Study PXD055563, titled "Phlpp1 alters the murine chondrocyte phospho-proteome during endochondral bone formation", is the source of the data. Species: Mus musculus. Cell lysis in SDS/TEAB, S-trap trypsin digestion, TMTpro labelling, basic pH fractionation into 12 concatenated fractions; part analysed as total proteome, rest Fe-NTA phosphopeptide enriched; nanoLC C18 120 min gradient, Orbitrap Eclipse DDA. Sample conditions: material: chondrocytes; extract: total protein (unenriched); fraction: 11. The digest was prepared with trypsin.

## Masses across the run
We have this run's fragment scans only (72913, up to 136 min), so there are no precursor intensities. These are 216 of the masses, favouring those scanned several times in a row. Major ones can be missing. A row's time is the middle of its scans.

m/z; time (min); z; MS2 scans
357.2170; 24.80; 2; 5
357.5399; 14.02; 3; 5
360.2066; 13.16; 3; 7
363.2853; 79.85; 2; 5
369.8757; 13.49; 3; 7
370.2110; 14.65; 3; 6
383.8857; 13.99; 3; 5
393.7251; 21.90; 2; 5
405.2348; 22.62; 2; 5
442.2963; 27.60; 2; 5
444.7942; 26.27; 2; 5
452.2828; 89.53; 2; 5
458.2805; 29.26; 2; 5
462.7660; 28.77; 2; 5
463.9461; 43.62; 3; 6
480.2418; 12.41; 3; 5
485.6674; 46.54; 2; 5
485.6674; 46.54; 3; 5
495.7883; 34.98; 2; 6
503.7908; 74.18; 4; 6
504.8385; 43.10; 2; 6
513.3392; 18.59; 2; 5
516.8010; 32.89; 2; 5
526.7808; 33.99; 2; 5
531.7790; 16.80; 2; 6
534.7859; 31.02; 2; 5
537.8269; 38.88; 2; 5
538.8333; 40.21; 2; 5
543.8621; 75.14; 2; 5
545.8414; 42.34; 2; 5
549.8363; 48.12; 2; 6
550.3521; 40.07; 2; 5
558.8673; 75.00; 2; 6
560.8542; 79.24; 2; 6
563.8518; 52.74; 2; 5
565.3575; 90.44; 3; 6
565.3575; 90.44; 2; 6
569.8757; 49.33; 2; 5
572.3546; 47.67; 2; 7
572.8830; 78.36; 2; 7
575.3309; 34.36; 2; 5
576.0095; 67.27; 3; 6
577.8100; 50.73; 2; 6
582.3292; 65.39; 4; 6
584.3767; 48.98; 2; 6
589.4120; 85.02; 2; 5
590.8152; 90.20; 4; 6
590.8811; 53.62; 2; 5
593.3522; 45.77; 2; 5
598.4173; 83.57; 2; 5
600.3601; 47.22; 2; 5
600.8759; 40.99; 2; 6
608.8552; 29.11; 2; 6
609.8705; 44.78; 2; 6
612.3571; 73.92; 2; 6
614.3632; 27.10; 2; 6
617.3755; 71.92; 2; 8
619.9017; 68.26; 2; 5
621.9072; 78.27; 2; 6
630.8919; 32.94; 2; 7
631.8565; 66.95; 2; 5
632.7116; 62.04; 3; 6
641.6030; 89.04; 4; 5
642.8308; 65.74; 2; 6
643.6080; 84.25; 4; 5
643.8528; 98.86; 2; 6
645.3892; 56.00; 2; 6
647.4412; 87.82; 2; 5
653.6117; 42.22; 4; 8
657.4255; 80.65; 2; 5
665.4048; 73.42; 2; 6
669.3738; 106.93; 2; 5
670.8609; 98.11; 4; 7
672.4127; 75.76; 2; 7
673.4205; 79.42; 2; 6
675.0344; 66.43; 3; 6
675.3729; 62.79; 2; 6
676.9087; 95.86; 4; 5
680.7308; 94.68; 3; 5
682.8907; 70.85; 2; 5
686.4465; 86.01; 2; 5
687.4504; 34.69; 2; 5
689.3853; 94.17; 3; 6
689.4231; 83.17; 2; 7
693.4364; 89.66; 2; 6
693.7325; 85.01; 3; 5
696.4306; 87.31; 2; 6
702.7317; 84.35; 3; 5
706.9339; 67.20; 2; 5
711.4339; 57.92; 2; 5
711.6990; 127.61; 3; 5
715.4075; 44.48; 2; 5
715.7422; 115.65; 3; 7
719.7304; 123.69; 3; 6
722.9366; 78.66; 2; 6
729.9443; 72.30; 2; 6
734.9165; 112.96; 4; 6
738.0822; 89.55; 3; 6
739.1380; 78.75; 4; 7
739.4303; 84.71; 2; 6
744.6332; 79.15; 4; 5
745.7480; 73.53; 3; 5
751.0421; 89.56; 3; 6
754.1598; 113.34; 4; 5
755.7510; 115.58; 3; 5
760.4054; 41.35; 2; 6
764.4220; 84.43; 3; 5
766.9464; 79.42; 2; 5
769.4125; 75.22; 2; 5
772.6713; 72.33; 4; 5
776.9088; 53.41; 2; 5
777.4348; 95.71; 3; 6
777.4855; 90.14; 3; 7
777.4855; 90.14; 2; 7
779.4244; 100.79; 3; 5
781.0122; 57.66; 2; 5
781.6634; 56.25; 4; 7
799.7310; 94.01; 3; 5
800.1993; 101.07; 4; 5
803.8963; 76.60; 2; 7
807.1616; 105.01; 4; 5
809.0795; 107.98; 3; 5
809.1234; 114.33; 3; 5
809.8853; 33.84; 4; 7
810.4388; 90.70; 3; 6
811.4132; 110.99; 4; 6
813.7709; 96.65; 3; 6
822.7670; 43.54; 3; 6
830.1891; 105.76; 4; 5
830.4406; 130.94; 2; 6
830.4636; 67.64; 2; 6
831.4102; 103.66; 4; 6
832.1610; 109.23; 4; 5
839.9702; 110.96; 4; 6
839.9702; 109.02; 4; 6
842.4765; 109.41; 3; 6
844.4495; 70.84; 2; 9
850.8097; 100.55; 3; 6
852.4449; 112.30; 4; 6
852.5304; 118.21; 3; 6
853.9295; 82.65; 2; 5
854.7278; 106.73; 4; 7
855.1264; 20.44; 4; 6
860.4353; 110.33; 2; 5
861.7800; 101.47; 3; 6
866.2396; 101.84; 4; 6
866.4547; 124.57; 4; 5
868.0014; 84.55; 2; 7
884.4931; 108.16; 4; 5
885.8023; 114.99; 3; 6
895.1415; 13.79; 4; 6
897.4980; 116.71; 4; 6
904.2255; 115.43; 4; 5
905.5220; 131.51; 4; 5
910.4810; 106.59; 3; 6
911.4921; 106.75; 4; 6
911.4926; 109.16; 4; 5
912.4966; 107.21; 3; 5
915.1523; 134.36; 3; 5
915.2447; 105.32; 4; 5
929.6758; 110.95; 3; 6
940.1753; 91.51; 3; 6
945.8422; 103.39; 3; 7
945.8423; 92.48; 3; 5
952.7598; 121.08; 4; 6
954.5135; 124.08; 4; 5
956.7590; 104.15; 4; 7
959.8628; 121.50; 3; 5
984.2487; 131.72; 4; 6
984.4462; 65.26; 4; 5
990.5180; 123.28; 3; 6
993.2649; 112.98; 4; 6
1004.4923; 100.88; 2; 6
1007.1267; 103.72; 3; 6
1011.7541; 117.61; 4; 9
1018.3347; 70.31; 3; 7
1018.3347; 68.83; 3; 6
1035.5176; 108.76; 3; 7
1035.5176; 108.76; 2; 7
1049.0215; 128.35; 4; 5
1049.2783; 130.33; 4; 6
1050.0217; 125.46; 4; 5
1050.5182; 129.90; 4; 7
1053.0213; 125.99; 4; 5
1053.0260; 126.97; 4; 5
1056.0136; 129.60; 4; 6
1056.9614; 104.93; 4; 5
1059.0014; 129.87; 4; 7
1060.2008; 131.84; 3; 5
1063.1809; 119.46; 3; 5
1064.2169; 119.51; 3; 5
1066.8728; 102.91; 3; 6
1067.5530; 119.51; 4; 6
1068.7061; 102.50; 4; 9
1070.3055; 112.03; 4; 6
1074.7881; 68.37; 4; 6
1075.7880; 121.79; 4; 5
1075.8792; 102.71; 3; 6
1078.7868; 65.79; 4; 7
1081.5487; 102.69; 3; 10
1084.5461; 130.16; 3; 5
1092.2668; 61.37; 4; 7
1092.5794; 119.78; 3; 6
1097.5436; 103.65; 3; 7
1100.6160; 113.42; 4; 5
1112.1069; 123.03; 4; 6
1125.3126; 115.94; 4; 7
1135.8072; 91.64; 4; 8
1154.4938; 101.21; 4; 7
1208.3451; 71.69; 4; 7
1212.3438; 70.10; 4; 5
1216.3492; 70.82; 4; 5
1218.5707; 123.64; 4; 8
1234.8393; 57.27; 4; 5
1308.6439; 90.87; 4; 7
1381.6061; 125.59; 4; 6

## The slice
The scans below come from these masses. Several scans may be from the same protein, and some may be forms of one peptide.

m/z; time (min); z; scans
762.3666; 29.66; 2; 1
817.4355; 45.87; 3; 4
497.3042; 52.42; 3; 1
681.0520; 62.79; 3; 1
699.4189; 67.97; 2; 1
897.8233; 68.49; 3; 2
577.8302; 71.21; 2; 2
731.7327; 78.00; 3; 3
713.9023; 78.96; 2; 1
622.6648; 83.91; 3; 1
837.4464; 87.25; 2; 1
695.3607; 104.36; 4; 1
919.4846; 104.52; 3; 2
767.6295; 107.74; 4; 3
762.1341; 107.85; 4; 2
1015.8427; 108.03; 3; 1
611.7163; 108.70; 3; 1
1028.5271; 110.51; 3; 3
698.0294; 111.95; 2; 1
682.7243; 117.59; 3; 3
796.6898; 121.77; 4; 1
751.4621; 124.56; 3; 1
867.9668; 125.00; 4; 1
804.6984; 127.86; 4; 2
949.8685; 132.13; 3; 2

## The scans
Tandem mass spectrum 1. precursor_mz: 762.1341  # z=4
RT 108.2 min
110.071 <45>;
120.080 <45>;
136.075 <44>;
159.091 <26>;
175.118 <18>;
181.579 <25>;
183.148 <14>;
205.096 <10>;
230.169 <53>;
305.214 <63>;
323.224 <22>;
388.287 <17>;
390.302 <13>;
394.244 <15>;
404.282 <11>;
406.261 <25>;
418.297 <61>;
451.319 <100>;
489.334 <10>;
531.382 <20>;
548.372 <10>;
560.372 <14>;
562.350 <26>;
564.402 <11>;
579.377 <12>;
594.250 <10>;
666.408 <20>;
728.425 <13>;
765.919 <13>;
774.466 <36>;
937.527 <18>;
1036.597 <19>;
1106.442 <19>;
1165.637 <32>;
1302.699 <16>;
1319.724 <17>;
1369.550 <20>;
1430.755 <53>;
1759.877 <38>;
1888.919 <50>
Assigned peaks: y1 at 451.319 | whole tag at 305.214 | b1 at 418.297 | b9 at 1430.755 | b13 at 1888.919 | Imm-H at 110.071 | Imm-Y at 136.075 | b12 at 1759.877 | b4 at 774.466 | b7 at 1165.637 | y2-NH3 at 562.350 | b2 at 531.382 | y3 at 666.408 | b6 at 1036.597 | b5 at 937.527 | b8 at 1302.699 | a1 at 390.302 | y2 at 579.377
Candidates, best first:
#1 [+304.2071]-ILQDYVEHQVDDEMMSAASQK[+304.2071]	confident, 99%
From: Asparagine synthetase [glutamine-hydrolyzing] (Asns, Q61024)

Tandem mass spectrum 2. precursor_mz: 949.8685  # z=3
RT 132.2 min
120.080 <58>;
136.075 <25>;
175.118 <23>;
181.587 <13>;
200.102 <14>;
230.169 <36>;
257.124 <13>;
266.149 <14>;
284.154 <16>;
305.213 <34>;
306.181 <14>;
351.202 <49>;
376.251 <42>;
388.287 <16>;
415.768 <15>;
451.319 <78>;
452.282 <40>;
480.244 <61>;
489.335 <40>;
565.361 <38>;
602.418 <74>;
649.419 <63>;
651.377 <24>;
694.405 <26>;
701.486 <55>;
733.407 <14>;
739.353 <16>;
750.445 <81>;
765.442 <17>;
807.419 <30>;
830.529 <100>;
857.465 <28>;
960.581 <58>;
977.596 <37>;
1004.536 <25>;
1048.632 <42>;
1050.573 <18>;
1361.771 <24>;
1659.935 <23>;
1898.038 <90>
Assigned peaks: b5 at 830.529 | y1 at 451.319 | b3 at 602.418 | Imm-F at 120.080 | b4 at 701.486 | b1 at 376.251 | b7 at 1048.632 | b2 at 489.335 | y2 at 565.361 | b6 at 977.596 | whole tag at 305.213 | y4 at 857.465 | y3 at 694.405 | y5 at 1004.536 | Imm-Y at 136.075 | b10 at 1361.771 | b13 at 1659.935 | int. AQ at 200.102 | int. QQ at 257.124
Candidates, best first:
#1 [+304.2071]-AIIVEFAQQGLNAALFYENK[+304.2071]	confident, 99%
From: Eukaryotic translation initiation factor 5B (Eif5b, Q05D44)

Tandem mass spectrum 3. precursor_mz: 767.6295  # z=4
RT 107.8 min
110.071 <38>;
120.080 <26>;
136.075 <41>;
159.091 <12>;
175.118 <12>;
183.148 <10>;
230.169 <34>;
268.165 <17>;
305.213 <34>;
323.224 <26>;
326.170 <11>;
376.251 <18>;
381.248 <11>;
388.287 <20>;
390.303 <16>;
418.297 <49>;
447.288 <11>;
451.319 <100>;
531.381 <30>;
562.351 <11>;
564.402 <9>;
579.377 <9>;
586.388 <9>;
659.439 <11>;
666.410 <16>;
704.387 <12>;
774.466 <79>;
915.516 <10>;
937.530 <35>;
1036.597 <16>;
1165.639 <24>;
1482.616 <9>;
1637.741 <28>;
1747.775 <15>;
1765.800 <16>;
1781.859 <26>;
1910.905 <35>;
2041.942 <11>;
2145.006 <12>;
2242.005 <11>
Compared with scan 1, this peptide measures about 21.98 Da heavier. Shared peaks include that scan's b2, b4, b5, b6, b7, y1, y2 and y3. Shifted by that mass: scan 1's b12 to 1781.859, b13 to 1910.905.
Assigned peaks: y1 at 451.319 | b4 at 774.466 | b1 at 418.297 | Imm-Y at 136.075 | Imm-H at 110.071 | b5 at 937.530 | b13 at 1910.905 | whole tag at 305.213 | b2 at 531.381 | y12 at 1637.741 | b12 at 1781.859 | b7 at 1165.639 | y13 at 1765.800 | a1 at 390.303 | b6 at 1036.597 | y3 at 666.410 | y13-H2O at 1747.775 | b16-H2O at 2242.005 | b14 at 2041.942 | y2-NH3 at 562.351 | b3 at 659.439 | y2 at 579.377
Candidates, best first:
#1 [+304.2071]-ILQDYVEHQVDDEMMSAASQK[+304.2071] with a sodium ion in place of a proton (+21.982 Da); the site is not settled	probable, 90%
From: Asparagine synthetase [glutamine-hydrolyzing] (Asns, Q61024)

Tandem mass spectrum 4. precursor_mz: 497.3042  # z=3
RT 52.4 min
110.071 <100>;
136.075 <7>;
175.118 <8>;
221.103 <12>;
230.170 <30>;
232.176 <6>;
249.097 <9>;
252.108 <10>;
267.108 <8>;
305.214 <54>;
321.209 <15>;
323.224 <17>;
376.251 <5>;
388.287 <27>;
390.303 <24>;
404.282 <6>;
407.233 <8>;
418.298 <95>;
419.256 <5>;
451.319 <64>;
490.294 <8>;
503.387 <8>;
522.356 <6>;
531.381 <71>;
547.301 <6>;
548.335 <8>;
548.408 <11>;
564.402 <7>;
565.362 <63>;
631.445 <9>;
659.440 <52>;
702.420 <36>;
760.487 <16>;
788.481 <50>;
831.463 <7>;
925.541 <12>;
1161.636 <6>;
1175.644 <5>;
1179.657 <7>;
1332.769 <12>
Assigned peaks: Imm-H at 110.071 | b1 at 418.298 | b2 at 531.381 | y1 at 451.319 | y2 at 565.362 | whole tag at 305.214 | b3 at 659.440 | b4 at 788.481 | y3 at 702.420 | a1 at 390.303 | a4 at 760.487 | b5 at 925.541 | int. HN at 252.108 | int. EH-H2O at 249.097 | a3 at 631.445 | int. EH at 267.108 | y2-NH3 at 548.335 | y4-H2O(2+) at 407.233 | a2 at 503.387 | y4 at 831.463
Candidates, best first:
#1 [+304.2071]-LLQEHNK[+304.2071]	confident, 99%
From: Optineurin (Optn, Q8K3K8)

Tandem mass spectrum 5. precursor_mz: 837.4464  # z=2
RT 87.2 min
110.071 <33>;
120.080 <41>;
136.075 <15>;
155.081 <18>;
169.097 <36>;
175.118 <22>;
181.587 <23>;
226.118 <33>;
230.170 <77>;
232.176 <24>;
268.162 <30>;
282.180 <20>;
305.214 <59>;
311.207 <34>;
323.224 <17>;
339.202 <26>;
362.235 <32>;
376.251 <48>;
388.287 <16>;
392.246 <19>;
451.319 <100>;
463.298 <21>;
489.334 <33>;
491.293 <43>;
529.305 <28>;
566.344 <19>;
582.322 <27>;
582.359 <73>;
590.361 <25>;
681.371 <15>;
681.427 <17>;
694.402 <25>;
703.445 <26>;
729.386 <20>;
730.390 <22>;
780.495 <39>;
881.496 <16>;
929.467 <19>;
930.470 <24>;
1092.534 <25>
Assigned peaks: y1 at 451.319 | y2 at 582.359 | whole tag at 305.214 | Imm-F at 120.080 | b1 at 362.235 | b3 at 582.322 | b7 at 1092.534 | b4 at 729.386 | b6 at 929.467 | Imm-Y at 136.075
Candidates, best first:
#1 [+304.2071]-GYGFAEYMK[+304.2071]	confident, 99%
From: Ribonucleoprotein PTB-binding 1 (Raver1, Q9CW46)

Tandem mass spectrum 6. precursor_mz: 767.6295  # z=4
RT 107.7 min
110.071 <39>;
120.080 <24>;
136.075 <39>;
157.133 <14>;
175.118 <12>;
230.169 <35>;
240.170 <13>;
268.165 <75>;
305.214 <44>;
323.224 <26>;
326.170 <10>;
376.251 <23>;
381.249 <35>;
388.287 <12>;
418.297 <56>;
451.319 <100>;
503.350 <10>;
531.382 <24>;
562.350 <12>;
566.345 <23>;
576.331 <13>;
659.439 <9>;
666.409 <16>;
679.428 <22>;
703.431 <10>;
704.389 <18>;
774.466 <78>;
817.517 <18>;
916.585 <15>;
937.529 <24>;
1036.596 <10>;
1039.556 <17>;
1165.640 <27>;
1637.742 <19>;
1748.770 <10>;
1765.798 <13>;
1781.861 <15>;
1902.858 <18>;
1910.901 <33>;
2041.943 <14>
The same precursor as scan 3 and at about the same time. Recurring here: scan 3's b7, b12, b13, b14, y1, y3, y12 and y13.
Assigned peaks: y1 at 451.319 | b4 at 774.466 | b1 at 418.297 | whole tag at 305.214 | Imm-Y at 136.075 | Imm-H at 110.071 | b13 at 1910.901 | b7 at 1165.640 | b2 at 531.382 | b5 at 937.529 | y12 at 1637.742 | y14 at 1902.858 | y3 at 666.409 | b12 at 1781.861 | b14 at 2041.943 | y13 at 1765.798 | y2-NH3 at 562.350 | b6 at 1036.596 | y13-NH3 at 1748.770 | b3 at 659.439
Candidates, best first:
#1 [+304.2071]-ILQDYVEHQVDDEMMSAASQK[+304.2071] plus a sodium ion in place of a proton (+21.982 Da), site not determined	probable, 90%
From: Asparagine synthetase [glutamine-hydrolyzing] (Asns, Q61024)

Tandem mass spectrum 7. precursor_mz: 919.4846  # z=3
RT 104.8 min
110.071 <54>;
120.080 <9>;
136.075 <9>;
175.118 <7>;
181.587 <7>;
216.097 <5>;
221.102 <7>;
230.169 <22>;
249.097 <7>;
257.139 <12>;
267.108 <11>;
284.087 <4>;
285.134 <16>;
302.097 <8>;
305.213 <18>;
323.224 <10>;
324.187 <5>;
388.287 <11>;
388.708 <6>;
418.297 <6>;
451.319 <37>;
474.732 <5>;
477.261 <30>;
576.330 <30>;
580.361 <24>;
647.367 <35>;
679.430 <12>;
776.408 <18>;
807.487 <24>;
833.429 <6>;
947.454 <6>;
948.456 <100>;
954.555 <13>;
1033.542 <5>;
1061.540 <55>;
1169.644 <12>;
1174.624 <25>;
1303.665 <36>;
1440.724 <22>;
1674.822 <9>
Assigned peaks: b7 at 948.456 | b8 at 1061.540 | Imm-H at 110.071 | y1 at 451.319 | b10 at 1303.665 | b4 at 647.367 | b3 at 576.330 | b2 at 477.261 | b9 at 1174.624 | y5 at 807.487 | y2 at 580.361 | b11 at 1440.724 | whole tag at 305.213 | b5 at 776.408 | int. HF at 285.134 | y6 at 954.555 | y3 at 679.430 | y8 at 1169.644 | int. HF-CO at 257.139 | int. EH at 267.108 | Imm-F at 120.080 | b13 at 1674.822 | int. EGD at 302.097 | int. EH-H2O at 249.097 | b6 at 833.429 | int. SQ at 216.097 | a8 at 1033.542 | int. EGD-H2O at 284.087
Candidates, best first:
#1 [+304.2071]-GDVAEGDLIEHFSQFGAVEK[+304.2071]	confident, 99%
From: Heterogeneous nuclear ribonucleoprotein A0 (Hnrnpa0, Q9CX86)

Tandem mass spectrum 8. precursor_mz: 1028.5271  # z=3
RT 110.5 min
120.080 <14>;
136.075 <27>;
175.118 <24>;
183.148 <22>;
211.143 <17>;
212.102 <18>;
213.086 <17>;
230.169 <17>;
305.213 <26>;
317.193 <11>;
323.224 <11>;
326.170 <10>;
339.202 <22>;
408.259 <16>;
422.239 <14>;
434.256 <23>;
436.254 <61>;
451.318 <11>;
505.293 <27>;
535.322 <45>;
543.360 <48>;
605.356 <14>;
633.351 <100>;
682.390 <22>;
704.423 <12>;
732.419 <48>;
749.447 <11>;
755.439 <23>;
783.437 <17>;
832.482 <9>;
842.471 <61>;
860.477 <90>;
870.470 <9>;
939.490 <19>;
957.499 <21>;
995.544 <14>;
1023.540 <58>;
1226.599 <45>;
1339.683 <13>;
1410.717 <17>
Assigned peaks: b3 at 633.351 | b5 at 860.477 | y8 at 842.471 | b6 at 1023.540 | y5 at 543.360 | b4 at 732.419 | y12-CH4SO at 1226.599 | Imm-Y at 136.075 | b2 at 505.293 | whole tag at 305.213 | y1 at 175.118 | b1 at 434.256 | y7 at 755.439 | int. PL-CO at 183.148 | int. PLQ at 339.202 | y9 at 957.499 | y9-H2O at 939.490 | int. PD at 213.086 | int. PL at 211.143 | y14-CH4SO at 1410.717 | Imm-F at 120.080 | a3 at 605.356 | a6 at 995.544 | y13-CH4SO at 1339.683 | a4 at 704.423 | y3 at 317.193 | int. PDL at 326.170 | a5 at 832.482
Candidates, best first:
#1 [+304.2071]-EAQVQYPLQTFAIGM[+15.9949]EDSPDLLAAR	confident, 99%
From: Asparagine synthetase [glutamine-hydrolyzing] (Asns, Q61024)

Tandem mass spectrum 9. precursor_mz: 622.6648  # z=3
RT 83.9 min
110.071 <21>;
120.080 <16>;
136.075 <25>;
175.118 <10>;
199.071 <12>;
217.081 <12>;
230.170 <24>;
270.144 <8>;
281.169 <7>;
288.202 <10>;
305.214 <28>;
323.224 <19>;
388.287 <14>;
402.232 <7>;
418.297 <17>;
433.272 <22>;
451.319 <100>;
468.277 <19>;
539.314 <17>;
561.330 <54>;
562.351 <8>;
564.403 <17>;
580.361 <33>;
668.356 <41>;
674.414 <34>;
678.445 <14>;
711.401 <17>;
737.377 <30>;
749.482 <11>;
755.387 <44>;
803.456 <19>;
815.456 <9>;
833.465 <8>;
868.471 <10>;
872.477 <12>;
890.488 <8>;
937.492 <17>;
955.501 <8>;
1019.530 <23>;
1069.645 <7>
Assigned peaks: y1 at 451.319 | b4 at 755.387 | b3 at 668.356 | y2 at 580.361 | b4-H2O at 737.377 | whole tag at 305.214 | Imm-Y at 136.075 | b1 at 468.277 | b2 at 539.314 | y3 at 711.401 | b6-H2O at 937.492 | int. ES at 217.081 | int. ES-H2O at 199.071 | b5 at 868.471 | y2-H2O at 562.351 | b6 at 955.501
Candidates, best first:
#1 [+304.2071]-YAESLSEAMEK[+304.2071]	confident, 99%
From: MKIAA4127 protein (Bltp3a, Q570Z6)
Likely co-fragmented peptide: [+304.2071]-QQIESEVANLK[+304.2071]/3 at m/z 623.03, with b2 at 561.330 | y2 at 564.403 | b3 at 674.414 | y3 at 678.445 | y4 at 749.482 | b4 at 803.456 | b5 at 890.488 | b6 at 1019.530

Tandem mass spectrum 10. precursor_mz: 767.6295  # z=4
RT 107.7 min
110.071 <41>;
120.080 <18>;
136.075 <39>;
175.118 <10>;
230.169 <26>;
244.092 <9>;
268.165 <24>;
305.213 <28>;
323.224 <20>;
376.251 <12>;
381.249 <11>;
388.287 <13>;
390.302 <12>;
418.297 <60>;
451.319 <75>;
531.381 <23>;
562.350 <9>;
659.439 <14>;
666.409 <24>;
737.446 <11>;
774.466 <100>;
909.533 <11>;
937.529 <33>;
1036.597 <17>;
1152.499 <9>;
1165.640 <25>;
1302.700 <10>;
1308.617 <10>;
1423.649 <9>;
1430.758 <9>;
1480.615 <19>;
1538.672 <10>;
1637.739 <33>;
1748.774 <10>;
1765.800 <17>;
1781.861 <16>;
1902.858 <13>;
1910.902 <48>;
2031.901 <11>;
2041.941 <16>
Same precursor as scan 3 and at about the same time. A modification may sit on another residue here, which would move the fragments between the two sites. The peaks in common include that scan's b6, b7, b13, b14, y1, y3, y12 and y13.
Assigned peaks: b4 at 774.466 | y1 at 451.319 | b1 at 418.297 | b13 at 1910.902 | Imm-H at 110.071 | Imm-Y at 136.075 | b5 at 937.529 | y12 at 1637.739 | whole tag at 305.213 | b7 at 1165.640 | y3 at 666.409 | b2 at 531.381 | y13 at 1765.800 | b6 at 1036.597 | b14 at 2041.941 | b3 at 659.439 | y14 at 1902.858 | a1 at 390.302 | y15 at 2031.901 | y4 at 737.446 | a5 at 909.533 | y11 at 1538.672 | y13-NH3 at 1748.774 | y9 at 1308.617 | b8 at 1302.700 | b9 at 1430.758 | int. QD at 244.092 | y2-NH3 at 562.350 | y10 at 1423.649
Candidates, best first:
#1 [+304.2071]-ILQDYVEHQVDDEMMSAASQK[+304.2071] with a sodium ion in place of a proton (+21.982 Da); the site is not settled	probable, 90%
From: Asparagine synthetase [glutamine-hydrolyzing] (Asns, Q61024)

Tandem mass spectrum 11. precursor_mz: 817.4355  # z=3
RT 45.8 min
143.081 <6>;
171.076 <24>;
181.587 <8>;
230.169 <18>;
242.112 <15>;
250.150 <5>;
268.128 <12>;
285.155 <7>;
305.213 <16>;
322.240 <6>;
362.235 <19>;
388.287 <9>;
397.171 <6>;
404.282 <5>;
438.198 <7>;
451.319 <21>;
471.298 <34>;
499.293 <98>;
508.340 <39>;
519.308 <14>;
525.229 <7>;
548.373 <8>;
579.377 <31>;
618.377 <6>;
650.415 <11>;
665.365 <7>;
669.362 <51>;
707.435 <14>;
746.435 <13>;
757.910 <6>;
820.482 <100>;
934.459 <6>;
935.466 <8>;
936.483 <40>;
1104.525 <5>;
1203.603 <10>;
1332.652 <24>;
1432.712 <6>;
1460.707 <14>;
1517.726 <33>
Assigned peaks: none
Candidates, best first: no reliable match

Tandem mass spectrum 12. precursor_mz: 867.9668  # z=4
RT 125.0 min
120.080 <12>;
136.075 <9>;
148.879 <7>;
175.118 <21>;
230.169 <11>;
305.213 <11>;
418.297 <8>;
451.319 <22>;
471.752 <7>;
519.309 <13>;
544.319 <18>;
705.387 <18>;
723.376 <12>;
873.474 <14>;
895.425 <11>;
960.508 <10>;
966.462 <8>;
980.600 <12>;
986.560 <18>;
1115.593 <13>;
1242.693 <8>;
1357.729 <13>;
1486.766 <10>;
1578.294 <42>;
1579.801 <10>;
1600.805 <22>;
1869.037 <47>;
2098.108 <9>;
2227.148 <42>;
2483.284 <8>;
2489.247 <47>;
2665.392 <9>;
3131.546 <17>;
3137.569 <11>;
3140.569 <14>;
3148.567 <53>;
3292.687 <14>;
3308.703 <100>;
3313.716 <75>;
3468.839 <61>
Assigned peaks: p at 3468.839 | y16 at 1869.037 | y21 at 2489.247 | y19 at 2227.148 | b8 at 1600.805 | y1 at 175.118 | y9 at 986.560 | y5 at 544.319 | y8 at 873.474 | y10 at 1115.593 | y12 at 1357.729 | Imm-F at 120.080 | b3 at 980.600 | whole tag at 305.213 | y13 at 1486.766 | y18 at 2098.108 | b17-H2O at 2665.392 | b5 at 1242.693 | b15 at 2483.284
Candidates, best first:
#1 [+304.2071]-K[+304.2071]QDFDENDILRELEELSLEAQGIR	probable, 90%
From: Eukaryotic translation initiation factor 5B (Eif5b, Q05D44)

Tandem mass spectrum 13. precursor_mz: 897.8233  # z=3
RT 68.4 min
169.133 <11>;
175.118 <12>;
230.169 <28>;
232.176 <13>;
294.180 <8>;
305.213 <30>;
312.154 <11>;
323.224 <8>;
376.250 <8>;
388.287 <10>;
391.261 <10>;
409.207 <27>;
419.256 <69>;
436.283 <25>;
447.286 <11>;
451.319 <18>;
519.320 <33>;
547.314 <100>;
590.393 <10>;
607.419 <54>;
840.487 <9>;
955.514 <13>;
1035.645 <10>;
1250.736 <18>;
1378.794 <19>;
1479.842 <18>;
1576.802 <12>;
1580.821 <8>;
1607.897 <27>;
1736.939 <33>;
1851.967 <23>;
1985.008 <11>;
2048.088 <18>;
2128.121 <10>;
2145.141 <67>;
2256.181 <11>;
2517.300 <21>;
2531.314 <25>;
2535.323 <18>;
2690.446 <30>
Assigned peaks: b2 at 547.314 | b1 at 419.256 | y18 at 2145.141 | y2 at 607.419 | a2 at 519.320 | y14 at 1736.939 | whole tag at 305.213 | y13 at 1607.897 | int. PPVD at 409.207 | y15 at 1851.967 | y10 at 1378.794 | y1 at 451.319 | y8 at 1250.736 | y17 at 2048.088 | y11 at 1479.842 | b6 at 955.514 | y19-NH3 at 2256.181 | int. PVD at 312.154 | y18-NH3 at 2128.121 | a1 at 391.261 | y6 at 1035.645 | y2-NH3 at 590.393 | b5 at 840.487 | int. PPV at 294.180
Candidates, best first:
#1 [+304.2071]-NQPPVDEGATGASQSLLDRK[+304.2071]	confident, 99%
From: Syndecan-1 (Sdc1, P18828)

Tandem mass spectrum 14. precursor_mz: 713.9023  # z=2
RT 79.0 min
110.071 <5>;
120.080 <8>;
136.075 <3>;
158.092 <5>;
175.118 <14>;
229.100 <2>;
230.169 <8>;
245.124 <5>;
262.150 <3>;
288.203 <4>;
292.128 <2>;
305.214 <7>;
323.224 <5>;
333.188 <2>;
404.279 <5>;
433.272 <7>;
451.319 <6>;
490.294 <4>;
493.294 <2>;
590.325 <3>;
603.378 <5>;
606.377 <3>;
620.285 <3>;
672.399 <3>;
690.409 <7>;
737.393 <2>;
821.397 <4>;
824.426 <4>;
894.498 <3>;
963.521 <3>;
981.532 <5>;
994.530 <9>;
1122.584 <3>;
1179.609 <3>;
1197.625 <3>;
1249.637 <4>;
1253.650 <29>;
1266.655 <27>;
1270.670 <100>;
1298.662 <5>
Assigned peaks: y1 at 175.118 | y10 at 994.530 | Imm-F at 120.080 | whole tag at 305.214 | b1 at 433.272 | b4 at 690.409 | b3 at 603.378 | b7 at 981.532 | y1-NH3 at 158.092 | y2-NH3 at 245.124 | b2 at 490.294 | y8 at 824.426 | b4-H2O at 672.399 | b7-H2O at 963.521 | b6 at 894.498 | y6 at 590.325 | y2 at 262.150 | int. SFG at 292.128 | y7 at 737.393 | y3 at 333.188
Candidates, best first:
#1 [+304.2071]-QGLSFGSLASR	confident, 99%
From: Mitochondrial import inner membrane translocase subunit TIM50 (Timm50, Q9D880)

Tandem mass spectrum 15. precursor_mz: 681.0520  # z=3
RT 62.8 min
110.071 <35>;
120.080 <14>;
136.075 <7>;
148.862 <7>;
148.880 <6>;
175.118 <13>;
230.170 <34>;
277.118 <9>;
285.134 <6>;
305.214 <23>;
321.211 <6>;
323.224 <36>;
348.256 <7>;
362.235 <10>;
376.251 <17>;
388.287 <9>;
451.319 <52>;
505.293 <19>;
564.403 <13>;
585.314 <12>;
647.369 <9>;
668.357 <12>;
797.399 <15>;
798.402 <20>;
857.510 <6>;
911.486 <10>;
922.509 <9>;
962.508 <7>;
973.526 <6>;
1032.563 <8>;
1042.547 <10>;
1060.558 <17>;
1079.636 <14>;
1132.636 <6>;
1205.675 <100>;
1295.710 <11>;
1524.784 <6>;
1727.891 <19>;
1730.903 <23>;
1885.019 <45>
Assigned peaks: whole tag at 305.214 | y6 at 1079.636 | y1 at 175.118 | y8 at 1295.710 | b1 at 362.235 | b4 at 647.369 | b7 at 962.508
Candidates, best first:
#1 [+304.2071]-GPSTVTDLEETK[+304.2071]R	probable, 90%
From: AP-2 complex subunit alpha-2 (Ap2a2, P17427)

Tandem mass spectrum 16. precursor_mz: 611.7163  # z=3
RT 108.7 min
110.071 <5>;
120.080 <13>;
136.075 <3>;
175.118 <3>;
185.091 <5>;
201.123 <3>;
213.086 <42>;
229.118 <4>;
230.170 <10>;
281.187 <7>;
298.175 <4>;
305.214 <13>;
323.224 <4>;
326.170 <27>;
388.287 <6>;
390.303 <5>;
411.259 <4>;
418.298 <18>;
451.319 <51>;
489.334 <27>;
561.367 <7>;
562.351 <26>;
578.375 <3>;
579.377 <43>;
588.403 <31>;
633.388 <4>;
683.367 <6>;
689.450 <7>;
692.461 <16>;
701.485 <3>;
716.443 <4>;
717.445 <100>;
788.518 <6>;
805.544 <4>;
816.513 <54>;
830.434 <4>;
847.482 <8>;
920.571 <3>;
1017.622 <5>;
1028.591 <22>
Assigned peaks: b4 at 717.445 | b5 at 816.513 | y1 at 451.319 | y2 at 579.377 | int. PD at 213.086 | b3 at 588.403 | int. EVP at 326.170 | b2 at 489.334 | y2-NH3 at 562.351 | b7 at 1028.591 | b1 at 418.298 | y3 at 692.461 | whole tag at 305.214 | y2-H2O at 561.367 | a4 at 689.450 | y4-NH3 at 788.518 | y6 at 1017.622 | int. PD-CO at 185.091 | a1 at 390.303 | y4 at 805.544 | int. VE at 229.118 | int. VE-CO at 201.123 | y5 at 920.571
Candidates, best first:
#1 [+304.2071]-LAVEVPDLIQK[+304.2071]	confident, 99%
From: Ubiquitin-fold modifier-conjugating enzyme 1 (Ufc1, Q9CR09)

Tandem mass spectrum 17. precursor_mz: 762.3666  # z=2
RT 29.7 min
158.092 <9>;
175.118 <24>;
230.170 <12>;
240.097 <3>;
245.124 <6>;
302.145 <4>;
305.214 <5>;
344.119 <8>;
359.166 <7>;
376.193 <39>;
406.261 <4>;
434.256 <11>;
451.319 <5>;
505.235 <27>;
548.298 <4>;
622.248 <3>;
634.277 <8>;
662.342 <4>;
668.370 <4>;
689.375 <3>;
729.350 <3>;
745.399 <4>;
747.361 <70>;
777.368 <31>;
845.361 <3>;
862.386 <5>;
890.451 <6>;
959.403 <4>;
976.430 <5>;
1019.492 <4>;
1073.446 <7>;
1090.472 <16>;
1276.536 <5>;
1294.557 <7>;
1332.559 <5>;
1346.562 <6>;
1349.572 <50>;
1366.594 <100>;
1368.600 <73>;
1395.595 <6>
Assigned peaks: y7 at 747.361 | y4 at 376.193 | b4 at 777.368 | y5 at 505.235 | y1 at 175.118 | y10 at 1090.472 | b1 at 434.256 | y1-NH3 at 158.092 | y6 at 634.277 | int. NND at 344.119 | y4-NH3 at 359.166 | y10-NH3 at 1073.446 | b5 at 890.451 | y2-NH3 at 245.124 | y8 at 862.386 | whole tag at 305.214 | y9 at 976.430 | b2 at 548.298 | y9-NH3 at 959.403 | a1 at 406.261 | b3 at 662.342 | b6 at 1019.492 | y3-NH3 at 302.145 | y7-H2O at 729.350 | y8-NH3 at 845.361
Candidates, best first:
#1 [+304.2071]-ENNDIEEGGSR	confident, 99%
From: Optineurin (Optn, Q8K3K8)

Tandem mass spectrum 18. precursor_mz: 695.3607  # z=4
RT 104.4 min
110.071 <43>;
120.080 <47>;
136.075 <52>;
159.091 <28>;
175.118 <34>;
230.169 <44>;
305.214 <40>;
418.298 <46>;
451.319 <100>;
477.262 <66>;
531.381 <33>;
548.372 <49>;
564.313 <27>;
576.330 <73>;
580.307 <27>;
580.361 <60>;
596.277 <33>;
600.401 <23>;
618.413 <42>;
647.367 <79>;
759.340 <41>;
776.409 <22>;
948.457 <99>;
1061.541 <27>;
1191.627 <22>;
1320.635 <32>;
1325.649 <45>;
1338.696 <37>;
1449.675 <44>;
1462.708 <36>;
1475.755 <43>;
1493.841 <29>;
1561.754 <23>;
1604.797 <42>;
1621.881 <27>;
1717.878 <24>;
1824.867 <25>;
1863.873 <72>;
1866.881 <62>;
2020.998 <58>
Relative to scan 7, this peptide measures about 21.98 Da heavier. The peaks in common include scan 7's b2, b3, b4, b5, b7, b8, y1 and y2. Shifted by that mass: scan 7's b10 to 1325.649, b11 to 1462.708.
Assigned peaks: y1 at 451.319 | b7 at 948.457 | b4 at 647.367 | b3 at 576.330 | b2 at 477.262 | y2 at 580.361 | Imm-F at 120.080 | b10 at 1325.649 | Imm-H at 110.071 | y11 at 1604.797 | whole tag at 305.214 | b11 at 1462.708 | b8 at 1061.541 | b14 at 1824.867 | y12 at 1717.878 | b5 at 776.409
Candidates, best first:
#1 [+304.2071]-GDVAEGDLIEHFSQFGAVEK[+304.2071] and a sodium ion in place of a proton (+21.982 Da), position not fixed by the fragments	probable, 90%
From: Heterogeneous nuclear ribonucleoprotein A0 (Hnrnpa0, Q9CX86)

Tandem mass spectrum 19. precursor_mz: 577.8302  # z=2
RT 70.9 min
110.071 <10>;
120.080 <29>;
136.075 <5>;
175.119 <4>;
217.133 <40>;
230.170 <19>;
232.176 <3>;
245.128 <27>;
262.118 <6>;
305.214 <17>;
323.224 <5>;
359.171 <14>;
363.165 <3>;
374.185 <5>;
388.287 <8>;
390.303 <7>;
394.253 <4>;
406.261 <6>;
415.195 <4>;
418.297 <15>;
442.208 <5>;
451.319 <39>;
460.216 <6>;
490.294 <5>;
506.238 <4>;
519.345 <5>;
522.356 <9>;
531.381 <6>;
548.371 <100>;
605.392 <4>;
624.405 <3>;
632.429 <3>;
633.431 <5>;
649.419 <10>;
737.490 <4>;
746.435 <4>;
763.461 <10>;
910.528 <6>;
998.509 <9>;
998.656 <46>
Assigned peaks: y2 at 548.371 | a2 at 217.133 | y1 at 451.319 | Imm-F at 120.080 | b2 at 245.128 | whole tag at 305.214 | int. PFN at 359.171 | y3 at 649.419 | y4 at 763.461 | y5 at 910.528 | int. PFNT at 460.216 | int. FN at 262.118 | b3-H2O at 374.185 | y4-NH3 at 746.435 | b4 at 506.238 | int. FNT at 363.165
Candidates, best first:
#1 FPFNTPK[+304.2071]	confident, 99%
From: Asparagine synthetase [glutamine-hydrolyzing] (Asns, Q61024)

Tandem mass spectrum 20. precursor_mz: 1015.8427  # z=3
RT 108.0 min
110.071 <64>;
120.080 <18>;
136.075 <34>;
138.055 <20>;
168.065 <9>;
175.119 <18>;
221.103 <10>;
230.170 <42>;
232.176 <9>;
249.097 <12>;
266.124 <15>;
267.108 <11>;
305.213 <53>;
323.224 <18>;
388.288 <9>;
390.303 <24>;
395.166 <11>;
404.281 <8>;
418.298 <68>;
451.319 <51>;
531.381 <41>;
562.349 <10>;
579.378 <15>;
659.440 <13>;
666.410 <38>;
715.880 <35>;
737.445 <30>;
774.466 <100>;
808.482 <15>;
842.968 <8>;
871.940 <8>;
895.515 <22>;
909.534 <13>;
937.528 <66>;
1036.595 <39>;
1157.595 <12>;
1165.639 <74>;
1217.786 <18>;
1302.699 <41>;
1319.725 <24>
The same neutral mass as scan 1, at another charge and at about the same time. Shared peaks include that scan's b4, b5, b6, b7, b8, y1, y2 and y3.
Assigned peaks: b4 at 774.466 | b7 at 1165.639 | b1 at 418.298 | b5 at 937.528 | Imm-H at 110.071 | whole tag at 305.213 | y1 at 451.319 | b2 at 531.381 | b8 at 1302.699 | b6 at 1036.595 | y3 at 666.410 | b9(2+) at 715.880 | Imm-Y at 136.075 | y4 at 737.445 | a1 at 390.303 | y6 at 895.515 | int. HQ at 266.124 | y2 at 579.378 | y5 at 808.482 | b3 at 659.440 | a5 at 909.534 | y8 at 1157.595 | int. EH-H2O at 249.097 | int. EHQ at 395.166 | int. EH at 267.108 | y2-NH3 at 562.349
Candidates, best first:
#1 [+304.2071]-ILQDYVEHQVDDEMMSAASQK[+304.2071]	confident, 99%
From: Asparagine synthetase [glutamine-hydrolyzing] (Asns, Q61024)

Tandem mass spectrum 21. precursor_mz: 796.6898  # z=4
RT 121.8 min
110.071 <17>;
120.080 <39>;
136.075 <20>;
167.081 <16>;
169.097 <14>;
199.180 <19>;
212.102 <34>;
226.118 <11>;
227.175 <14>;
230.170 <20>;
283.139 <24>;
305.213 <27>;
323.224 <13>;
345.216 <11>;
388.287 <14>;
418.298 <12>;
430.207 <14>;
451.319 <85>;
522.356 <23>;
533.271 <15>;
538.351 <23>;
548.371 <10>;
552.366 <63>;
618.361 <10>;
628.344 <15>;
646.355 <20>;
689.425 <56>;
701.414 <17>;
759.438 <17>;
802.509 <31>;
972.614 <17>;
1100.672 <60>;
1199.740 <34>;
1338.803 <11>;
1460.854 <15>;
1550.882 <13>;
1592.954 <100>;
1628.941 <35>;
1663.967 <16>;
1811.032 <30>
Assigned peaks: y1 at 451.319 | y2 at 552.366 | y8 at 1100.672 | y3 at 689.425 | Imm-F at 120.080 | y13 at 1628.941 | y9 at 1199.740 | int. PN at 212.102 | y4 at 802.509 | whole tag at 305.213 | int. NPA at 283.139 | b7 at 646.355 | a2 at 199.180 | b8 at 759.438 | Imm-H at 110.071 | y6 at 972.614 | y11 at 1460.854 | b7-H2O at 628.344 | b2 at 227.175 | int. PA at 169.097 | int. PANF at 430.207 | y3(2+) at 345.216 | a7 at 618.361
Candidates, best first:
#1 IIGFGSALLEEVDPNPANFVGAGIIHTK[+304.2071]	probable, 90%
From: AP-2 complex subunit alpha-2 (Ap2a2, P17427)

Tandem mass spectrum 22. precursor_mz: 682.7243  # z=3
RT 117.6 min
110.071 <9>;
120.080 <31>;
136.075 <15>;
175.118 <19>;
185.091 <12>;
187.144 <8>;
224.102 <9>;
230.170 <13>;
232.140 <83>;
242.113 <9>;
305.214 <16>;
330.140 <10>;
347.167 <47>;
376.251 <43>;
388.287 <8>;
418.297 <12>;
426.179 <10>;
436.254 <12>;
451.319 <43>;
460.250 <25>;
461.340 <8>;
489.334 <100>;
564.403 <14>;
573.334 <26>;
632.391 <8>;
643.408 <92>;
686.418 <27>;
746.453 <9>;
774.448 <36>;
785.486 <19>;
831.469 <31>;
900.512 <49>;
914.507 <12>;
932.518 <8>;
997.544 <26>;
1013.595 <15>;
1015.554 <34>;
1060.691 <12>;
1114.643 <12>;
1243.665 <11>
Assigned peaks: b2 at 489.334 | b4 at 643.408 | y2 at 232.140 | y8 at 900.512 | y3 at 347.167 | b1 at 376.251 | b5 at 774.448 | b8-H2O at 1015.554 | b6 at 831.469 | y6 at 686.418 | y5 at 573.334 | y4 at 460.250 | y7 at 785.486 | y1 at 175.118 | whole tag at 305.214 | y9 at 1013.595 | b7-H2O at 914.507 | y10 at 1114.643 | b10-H2O at 1243.665 | y3-NH3 at 330.140 | a5 at 746.453 | b7 at 932.518 | a2 at 461.340
Candidates, best first:
#1 [+304.2071]-ALPGMGTTIDVILIN[+0.9840]GR	confident, 99%
From: Eukaryotic translation initiation factor 5B (Eif5b, Q05D44)

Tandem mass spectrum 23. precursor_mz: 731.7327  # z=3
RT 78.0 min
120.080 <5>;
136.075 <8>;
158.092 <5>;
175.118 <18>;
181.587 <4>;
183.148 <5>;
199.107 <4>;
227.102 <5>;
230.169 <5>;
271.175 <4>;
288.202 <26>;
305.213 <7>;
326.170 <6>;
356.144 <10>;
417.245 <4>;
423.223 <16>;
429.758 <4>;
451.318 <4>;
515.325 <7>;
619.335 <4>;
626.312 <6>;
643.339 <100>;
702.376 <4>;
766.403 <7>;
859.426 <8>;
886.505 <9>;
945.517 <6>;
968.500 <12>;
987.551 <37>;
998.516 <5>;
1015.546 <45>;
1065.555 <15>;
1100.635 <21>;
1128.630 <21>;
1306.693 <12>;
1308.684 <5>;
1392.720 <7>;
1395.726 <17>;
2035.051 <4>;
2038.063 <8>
Assigned peaks: y5 at 643.339 | b6 at 1015.546 | a6 at 987.551 | y2 at 288.202 | b7 at 1128.630 | a7 at 1100.635 | y1 at 175.118 | int. PPLD at 423.223 | y9 at 1065.555 | y8 at 968.500 | int. PEE at 356.144 | b5 at 886.505 | b2-NH3 at 515.325 | whole tag at 305.213 | int. PLD at 326.170 | y5-NH3 at 626.312 | int. PE at 227.102 | b6-NH3 at 998.516 | y1-NH3 at 158.092 | y2-NH3 at 271.175 | int. PE-CO at 199.107 | y3 at 417.245
Candidates, best first:
#1 [+304.2071]-RAPEQELPPLDPEEIR	confident, 99%
From: Ribonucleoprotein PTB-binding 1 (Raver1, Q9CW46)

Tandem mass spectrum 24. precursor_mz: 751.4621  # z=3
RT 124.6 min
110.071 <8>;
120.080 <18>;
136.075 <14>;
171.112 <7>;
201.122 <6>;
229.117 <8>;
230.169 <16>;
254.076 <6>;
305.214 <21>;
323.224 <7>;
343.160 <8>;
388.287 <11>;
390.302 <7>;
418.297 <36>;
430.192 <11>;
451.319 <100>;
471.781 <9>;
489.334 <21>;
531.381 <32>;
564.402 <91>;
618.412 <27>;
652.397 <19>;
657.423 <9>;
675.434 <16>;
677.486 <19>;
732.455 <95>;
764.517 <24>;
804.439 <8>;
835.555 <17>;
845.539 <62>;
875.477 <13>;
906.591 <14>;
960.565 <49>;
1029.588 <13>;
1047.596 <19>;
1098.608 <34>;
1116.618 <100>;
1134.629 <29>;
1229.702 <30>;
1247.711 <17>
Assigned peaks: b9-H2O at 1116.618 | y1 at 451.319 | b5 at 732.455 | y2 at 564.402 | b6 at 845.539 | b7 at 960.565 | b1 at 418.297 | b2 at 531.381 | b10-H2O at 1229.702 | b9 at 1134.629 | b3 at 618.412 | y4 at 764.517 | whole tag at 305.214 | y3 at 677.486 | b8 at 1047.596 | y5 at 835.555 | b10 at 1247.711 | b4 at 675.434 | y6 at 906.591 | b8-H2O at 1029.588 | b4-H2O at 657.423 | int. GGLD at 343.160 | int. LD at 229.117 | a1 at 390.302 | int. GL at 171.112 | int. LS at 201.122
Candidates, best first:
#1 [+304.2071]-LLSGGLDSSLVAASLLK[+304.2071]	confident, 99%
From: Asparagine synthetase [glutamine-hydrolyzing] (Asns, Q61024)

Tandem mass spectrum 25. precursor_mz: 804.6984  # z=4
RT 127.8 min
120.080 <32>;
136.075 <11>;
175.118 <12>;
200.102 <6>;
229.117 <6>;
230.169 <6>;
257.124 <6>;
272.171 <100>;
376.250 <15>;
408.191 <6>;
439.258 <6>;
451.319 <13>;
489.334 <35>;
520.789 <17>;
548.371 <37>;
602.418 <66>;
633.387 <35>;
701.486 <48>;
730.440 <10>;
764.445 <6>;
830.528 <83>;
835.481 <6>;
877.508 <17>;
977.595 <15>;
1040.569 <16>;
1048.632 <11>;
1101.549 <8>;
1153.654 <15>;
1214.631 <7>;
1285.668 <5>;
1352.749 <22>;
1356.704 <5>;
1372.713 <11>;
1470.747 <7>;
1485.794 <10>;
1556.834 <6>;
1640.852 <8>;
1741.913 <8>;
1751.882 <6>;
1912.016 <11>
Compared with scan 2, this peptide measures about 368.18 Da heavier. Recurring here: scan 2's b1, b2, b3, b4, b5, b6 and b7. Shifted by that mass: scan 2's y5 to 1372.713 (y8 here).
Assigned peaks: y2 at 272.171 | b5 at 830.528 | b3 at 602.418 | b4 at 701.486 | b2 at 489.334 | Imm-F at 120.080 | b1 at 376.250 | b6 at 977.595 | y1 at 175.118 | b7 at 1048.632 | y8 at 1372.713 | y14 at 1912.016 | Imm-Y at 136.075 | y9 at 1485.794 | y12 at 1741.913 | y10 at 1556.834 | int. AQ at 200.102 | int. QQ at 257.124 | int. VE at 229.117
Candidates, best first:
#1 [+304.2071]-AIIVEFAQQGLNAALFYENK[+304.2071]DPR	confident, 99%
From: Eukaryotic translation initiation factor 5B (Eif5b, Q05D44)

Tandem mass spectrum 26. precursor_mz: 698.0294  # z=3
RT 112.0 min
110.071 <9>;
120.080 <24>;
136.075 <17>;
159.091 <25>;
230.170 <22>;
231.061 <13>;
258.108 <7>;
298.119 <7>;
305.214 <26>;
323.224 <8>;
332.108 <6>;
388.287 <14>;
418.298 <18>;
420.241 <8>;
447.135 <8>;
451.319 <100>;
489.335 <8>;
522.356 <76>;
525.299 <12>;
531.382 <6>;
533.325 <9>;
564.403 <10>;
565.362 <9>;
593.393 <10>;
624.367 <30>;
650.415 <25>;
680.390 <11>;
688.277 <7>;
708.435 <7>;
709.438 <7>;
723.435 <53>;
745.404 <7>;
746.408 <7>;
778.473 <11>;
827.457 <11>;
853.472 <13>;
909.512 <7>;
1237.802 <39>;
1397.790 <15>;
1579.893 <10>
Assigned peaks: y1 at 451.319 | y2 at 522.356 | whole tag at 305.214 | y4 at 650.415 | b2 at 231.061 | y6 at 778.473 | y3 at 593.393 | b4 at 447.135 | b7 at 688.277 | int. EGA at 258.108 | b3 at 332.108
Candidates, best first:
#1 DDTDLGALAAEIEGAGAAK[+304.2071]	confident, 99%
From: Eukaryotic translation initiation factor 5B (Eif5b, Q05D44)

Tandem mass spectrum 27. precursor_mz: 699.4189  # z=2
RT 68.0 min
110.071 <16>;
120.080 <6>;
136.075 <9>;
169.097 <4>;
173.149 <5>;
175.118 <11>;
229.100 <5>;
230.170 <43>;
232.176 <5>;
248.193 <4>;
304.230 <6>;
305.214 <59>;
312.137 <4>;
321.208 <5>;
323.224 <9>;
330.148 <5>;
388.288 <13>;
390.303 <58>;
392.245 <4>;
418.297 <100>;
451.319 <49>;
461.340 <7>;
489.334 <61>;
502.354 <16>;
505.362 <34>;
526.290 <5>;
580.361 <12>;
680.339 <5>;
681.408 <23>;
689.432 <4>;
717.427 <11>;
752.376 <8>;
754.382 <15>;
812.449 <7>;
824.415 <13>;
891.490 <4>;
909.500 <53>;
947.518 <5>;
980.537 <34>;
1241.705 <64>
Assigned peaks: b1 at 418.297 | b2 at 489.334 | whole tag at 305.214 | a1 at 390.303 | y5 at 909.500 | y1 at 451.319 | y6 at 980.537 | y3 at 681.408 | y2 at 580.361 | b4 at 717.427 | a2 at 461.340 | y4 at 812.449 | int. PM at 229.100 | b6 at 947.518 | int. PMT at 330.148 | int. PMT-H2O at 312.137 | int. AP at 169.097 | y5-H2O at 891.490 | a4 at 689.432
Candidates, best first:
#1 [+304.2071]-IAPMTEK[+304.2071]	confident, 99%
From: Procollagen-lysine,2-oxoglutarate 5-dioxygenase 1 (Plod1, Q9R0E2)

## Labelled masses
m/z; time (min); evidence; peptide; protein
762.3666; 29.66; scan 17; [+304.2071]-ENNDIEEGGSR; Optn
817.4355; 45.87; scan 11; not assigned; -
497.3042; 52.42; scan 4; [+304.2071]-LLQEHNK[+304.2071]; Optn
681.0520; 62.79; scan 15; [+304.2071]-GPSTVTDLEETK[+304.2071]R; Ap2a2
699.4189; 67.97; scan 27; [+304.2071]-IAPMTEK[+304.2071]; Plod1
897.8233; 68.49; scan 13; [+304.2071]-NQPPVDEGATGASQSLLDRK[+304.2071]; Sdc1
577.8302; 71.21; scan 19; FPFNTPK[+304.2071]; Asns
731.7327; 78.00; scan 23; [+304.2071]-RAPEQELPPLDPEEIR; Raver1
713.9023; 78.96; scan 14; [+304.2071]-QGLSFGSLASR; Timm50
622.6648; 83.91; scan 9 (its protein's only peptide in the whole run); [+304.2071]-YAESLSEAMEK[+304.2071]; Bltp3a (rests on one peptide)
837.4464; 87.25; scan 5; [+304.2071]-GYGFAEYMK[+304.2071]; Raver1
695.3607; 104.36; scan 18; [+304.2071]-GDVAEGDLIEHFSQFGAVEK[+304.2071] with a sodium ion in place of a proton (+21.982 Da); the site is not settled; Hnrnpa0
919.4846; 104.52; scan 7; [+304.2071]-GDVAEGDLIEHFSQFGAVEK[+304.2071]; Hnrnpa0
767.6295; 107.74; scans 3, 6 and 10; [+304.2071]-ILQDYVEHQVDDEMMSAASQK[+304.2071] plus a sodium ion in place of a proton (+21.982 Da), site not determined; Asns
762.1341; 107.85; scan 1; [+304.2071]-ILQDYVEHQVDDEMMSAASQK[+304.2071]; Asns
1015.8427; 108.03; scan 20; [+304.2071]-ILQDYVEHQVDDEMMSAASQK[+304.2071]; Asns
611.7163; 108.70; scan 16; [+304.2071]-LAVEVPDLIQK[+304.2071]; Ufc1
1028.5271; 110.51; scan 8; [+304.2071]-EAQVQYPLQTFAIGM[+15.9949]EDSPDLLAAR; Asns
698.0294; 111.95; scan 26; DDTDLGALAAEIEGAGAAK[+304.2071]; Eif5b
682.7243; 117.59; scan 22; [+304.2071]-ALPGMGTTIDVILIN[+0.9840]GR; Eif5b
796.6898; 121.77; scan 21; IIGFGSALLEEVDPNPANFVGAGIIHTK[+304.2071]; Ap2a2
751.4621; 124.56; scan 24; [+304.2071]-LLSGGLDSSLVAASLLK[+304.2071]; Asns
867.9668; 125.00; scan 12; [+304.2071]-K[+304.2071]QDFDENDILRELEELSLEAQGIR; Eif5b
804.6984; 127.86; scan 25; [+304.2071]-AIIVEFAQQGLNAALFYENK[+304.2071]DPR; Eif5b
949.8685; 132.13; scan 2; [+304.2071]-AIIVEFAQQGLNAALFYENK[+304.2071]; Eif5b

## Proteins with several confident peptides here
- Scans 1, 3, 6, 8, 10, 19, 20 and 24: 4 peptides of Asparagine synthetase [glutamine-hydrolyzing] (Asns, Q61024). These scans cover residues 256-272, 276-300 and 484-511 of its 561 residues.
- Scans 2, 12, 22, 25 and 26: 5 peptides of Eukaryotic translation initiation factor 5B (Eif5b, Q05D44). These scans cover residues 15-33, 50-73, 789-811 and 861-877 of its 1216 residues.
- Scans 4 and 17: 2 peptides of Optineurin (Optn, Q8K3K8). These scans cover residues 399-405 and 505-515 of its 584 residues.
- Scans 5 and 23: 2 peptides of Ribonucleoprotein PTB-binding 1 (Raver1, Q9CW46). These scans cover residues 30-45 and 174-182 of its 748 residues.
- Scans 15 and 21: 2 peptides of AP-2 complex subunit alpha-2 (Ap2a2, P17427). These scans cover residues 620-632 and 869-896 of its 938 residues.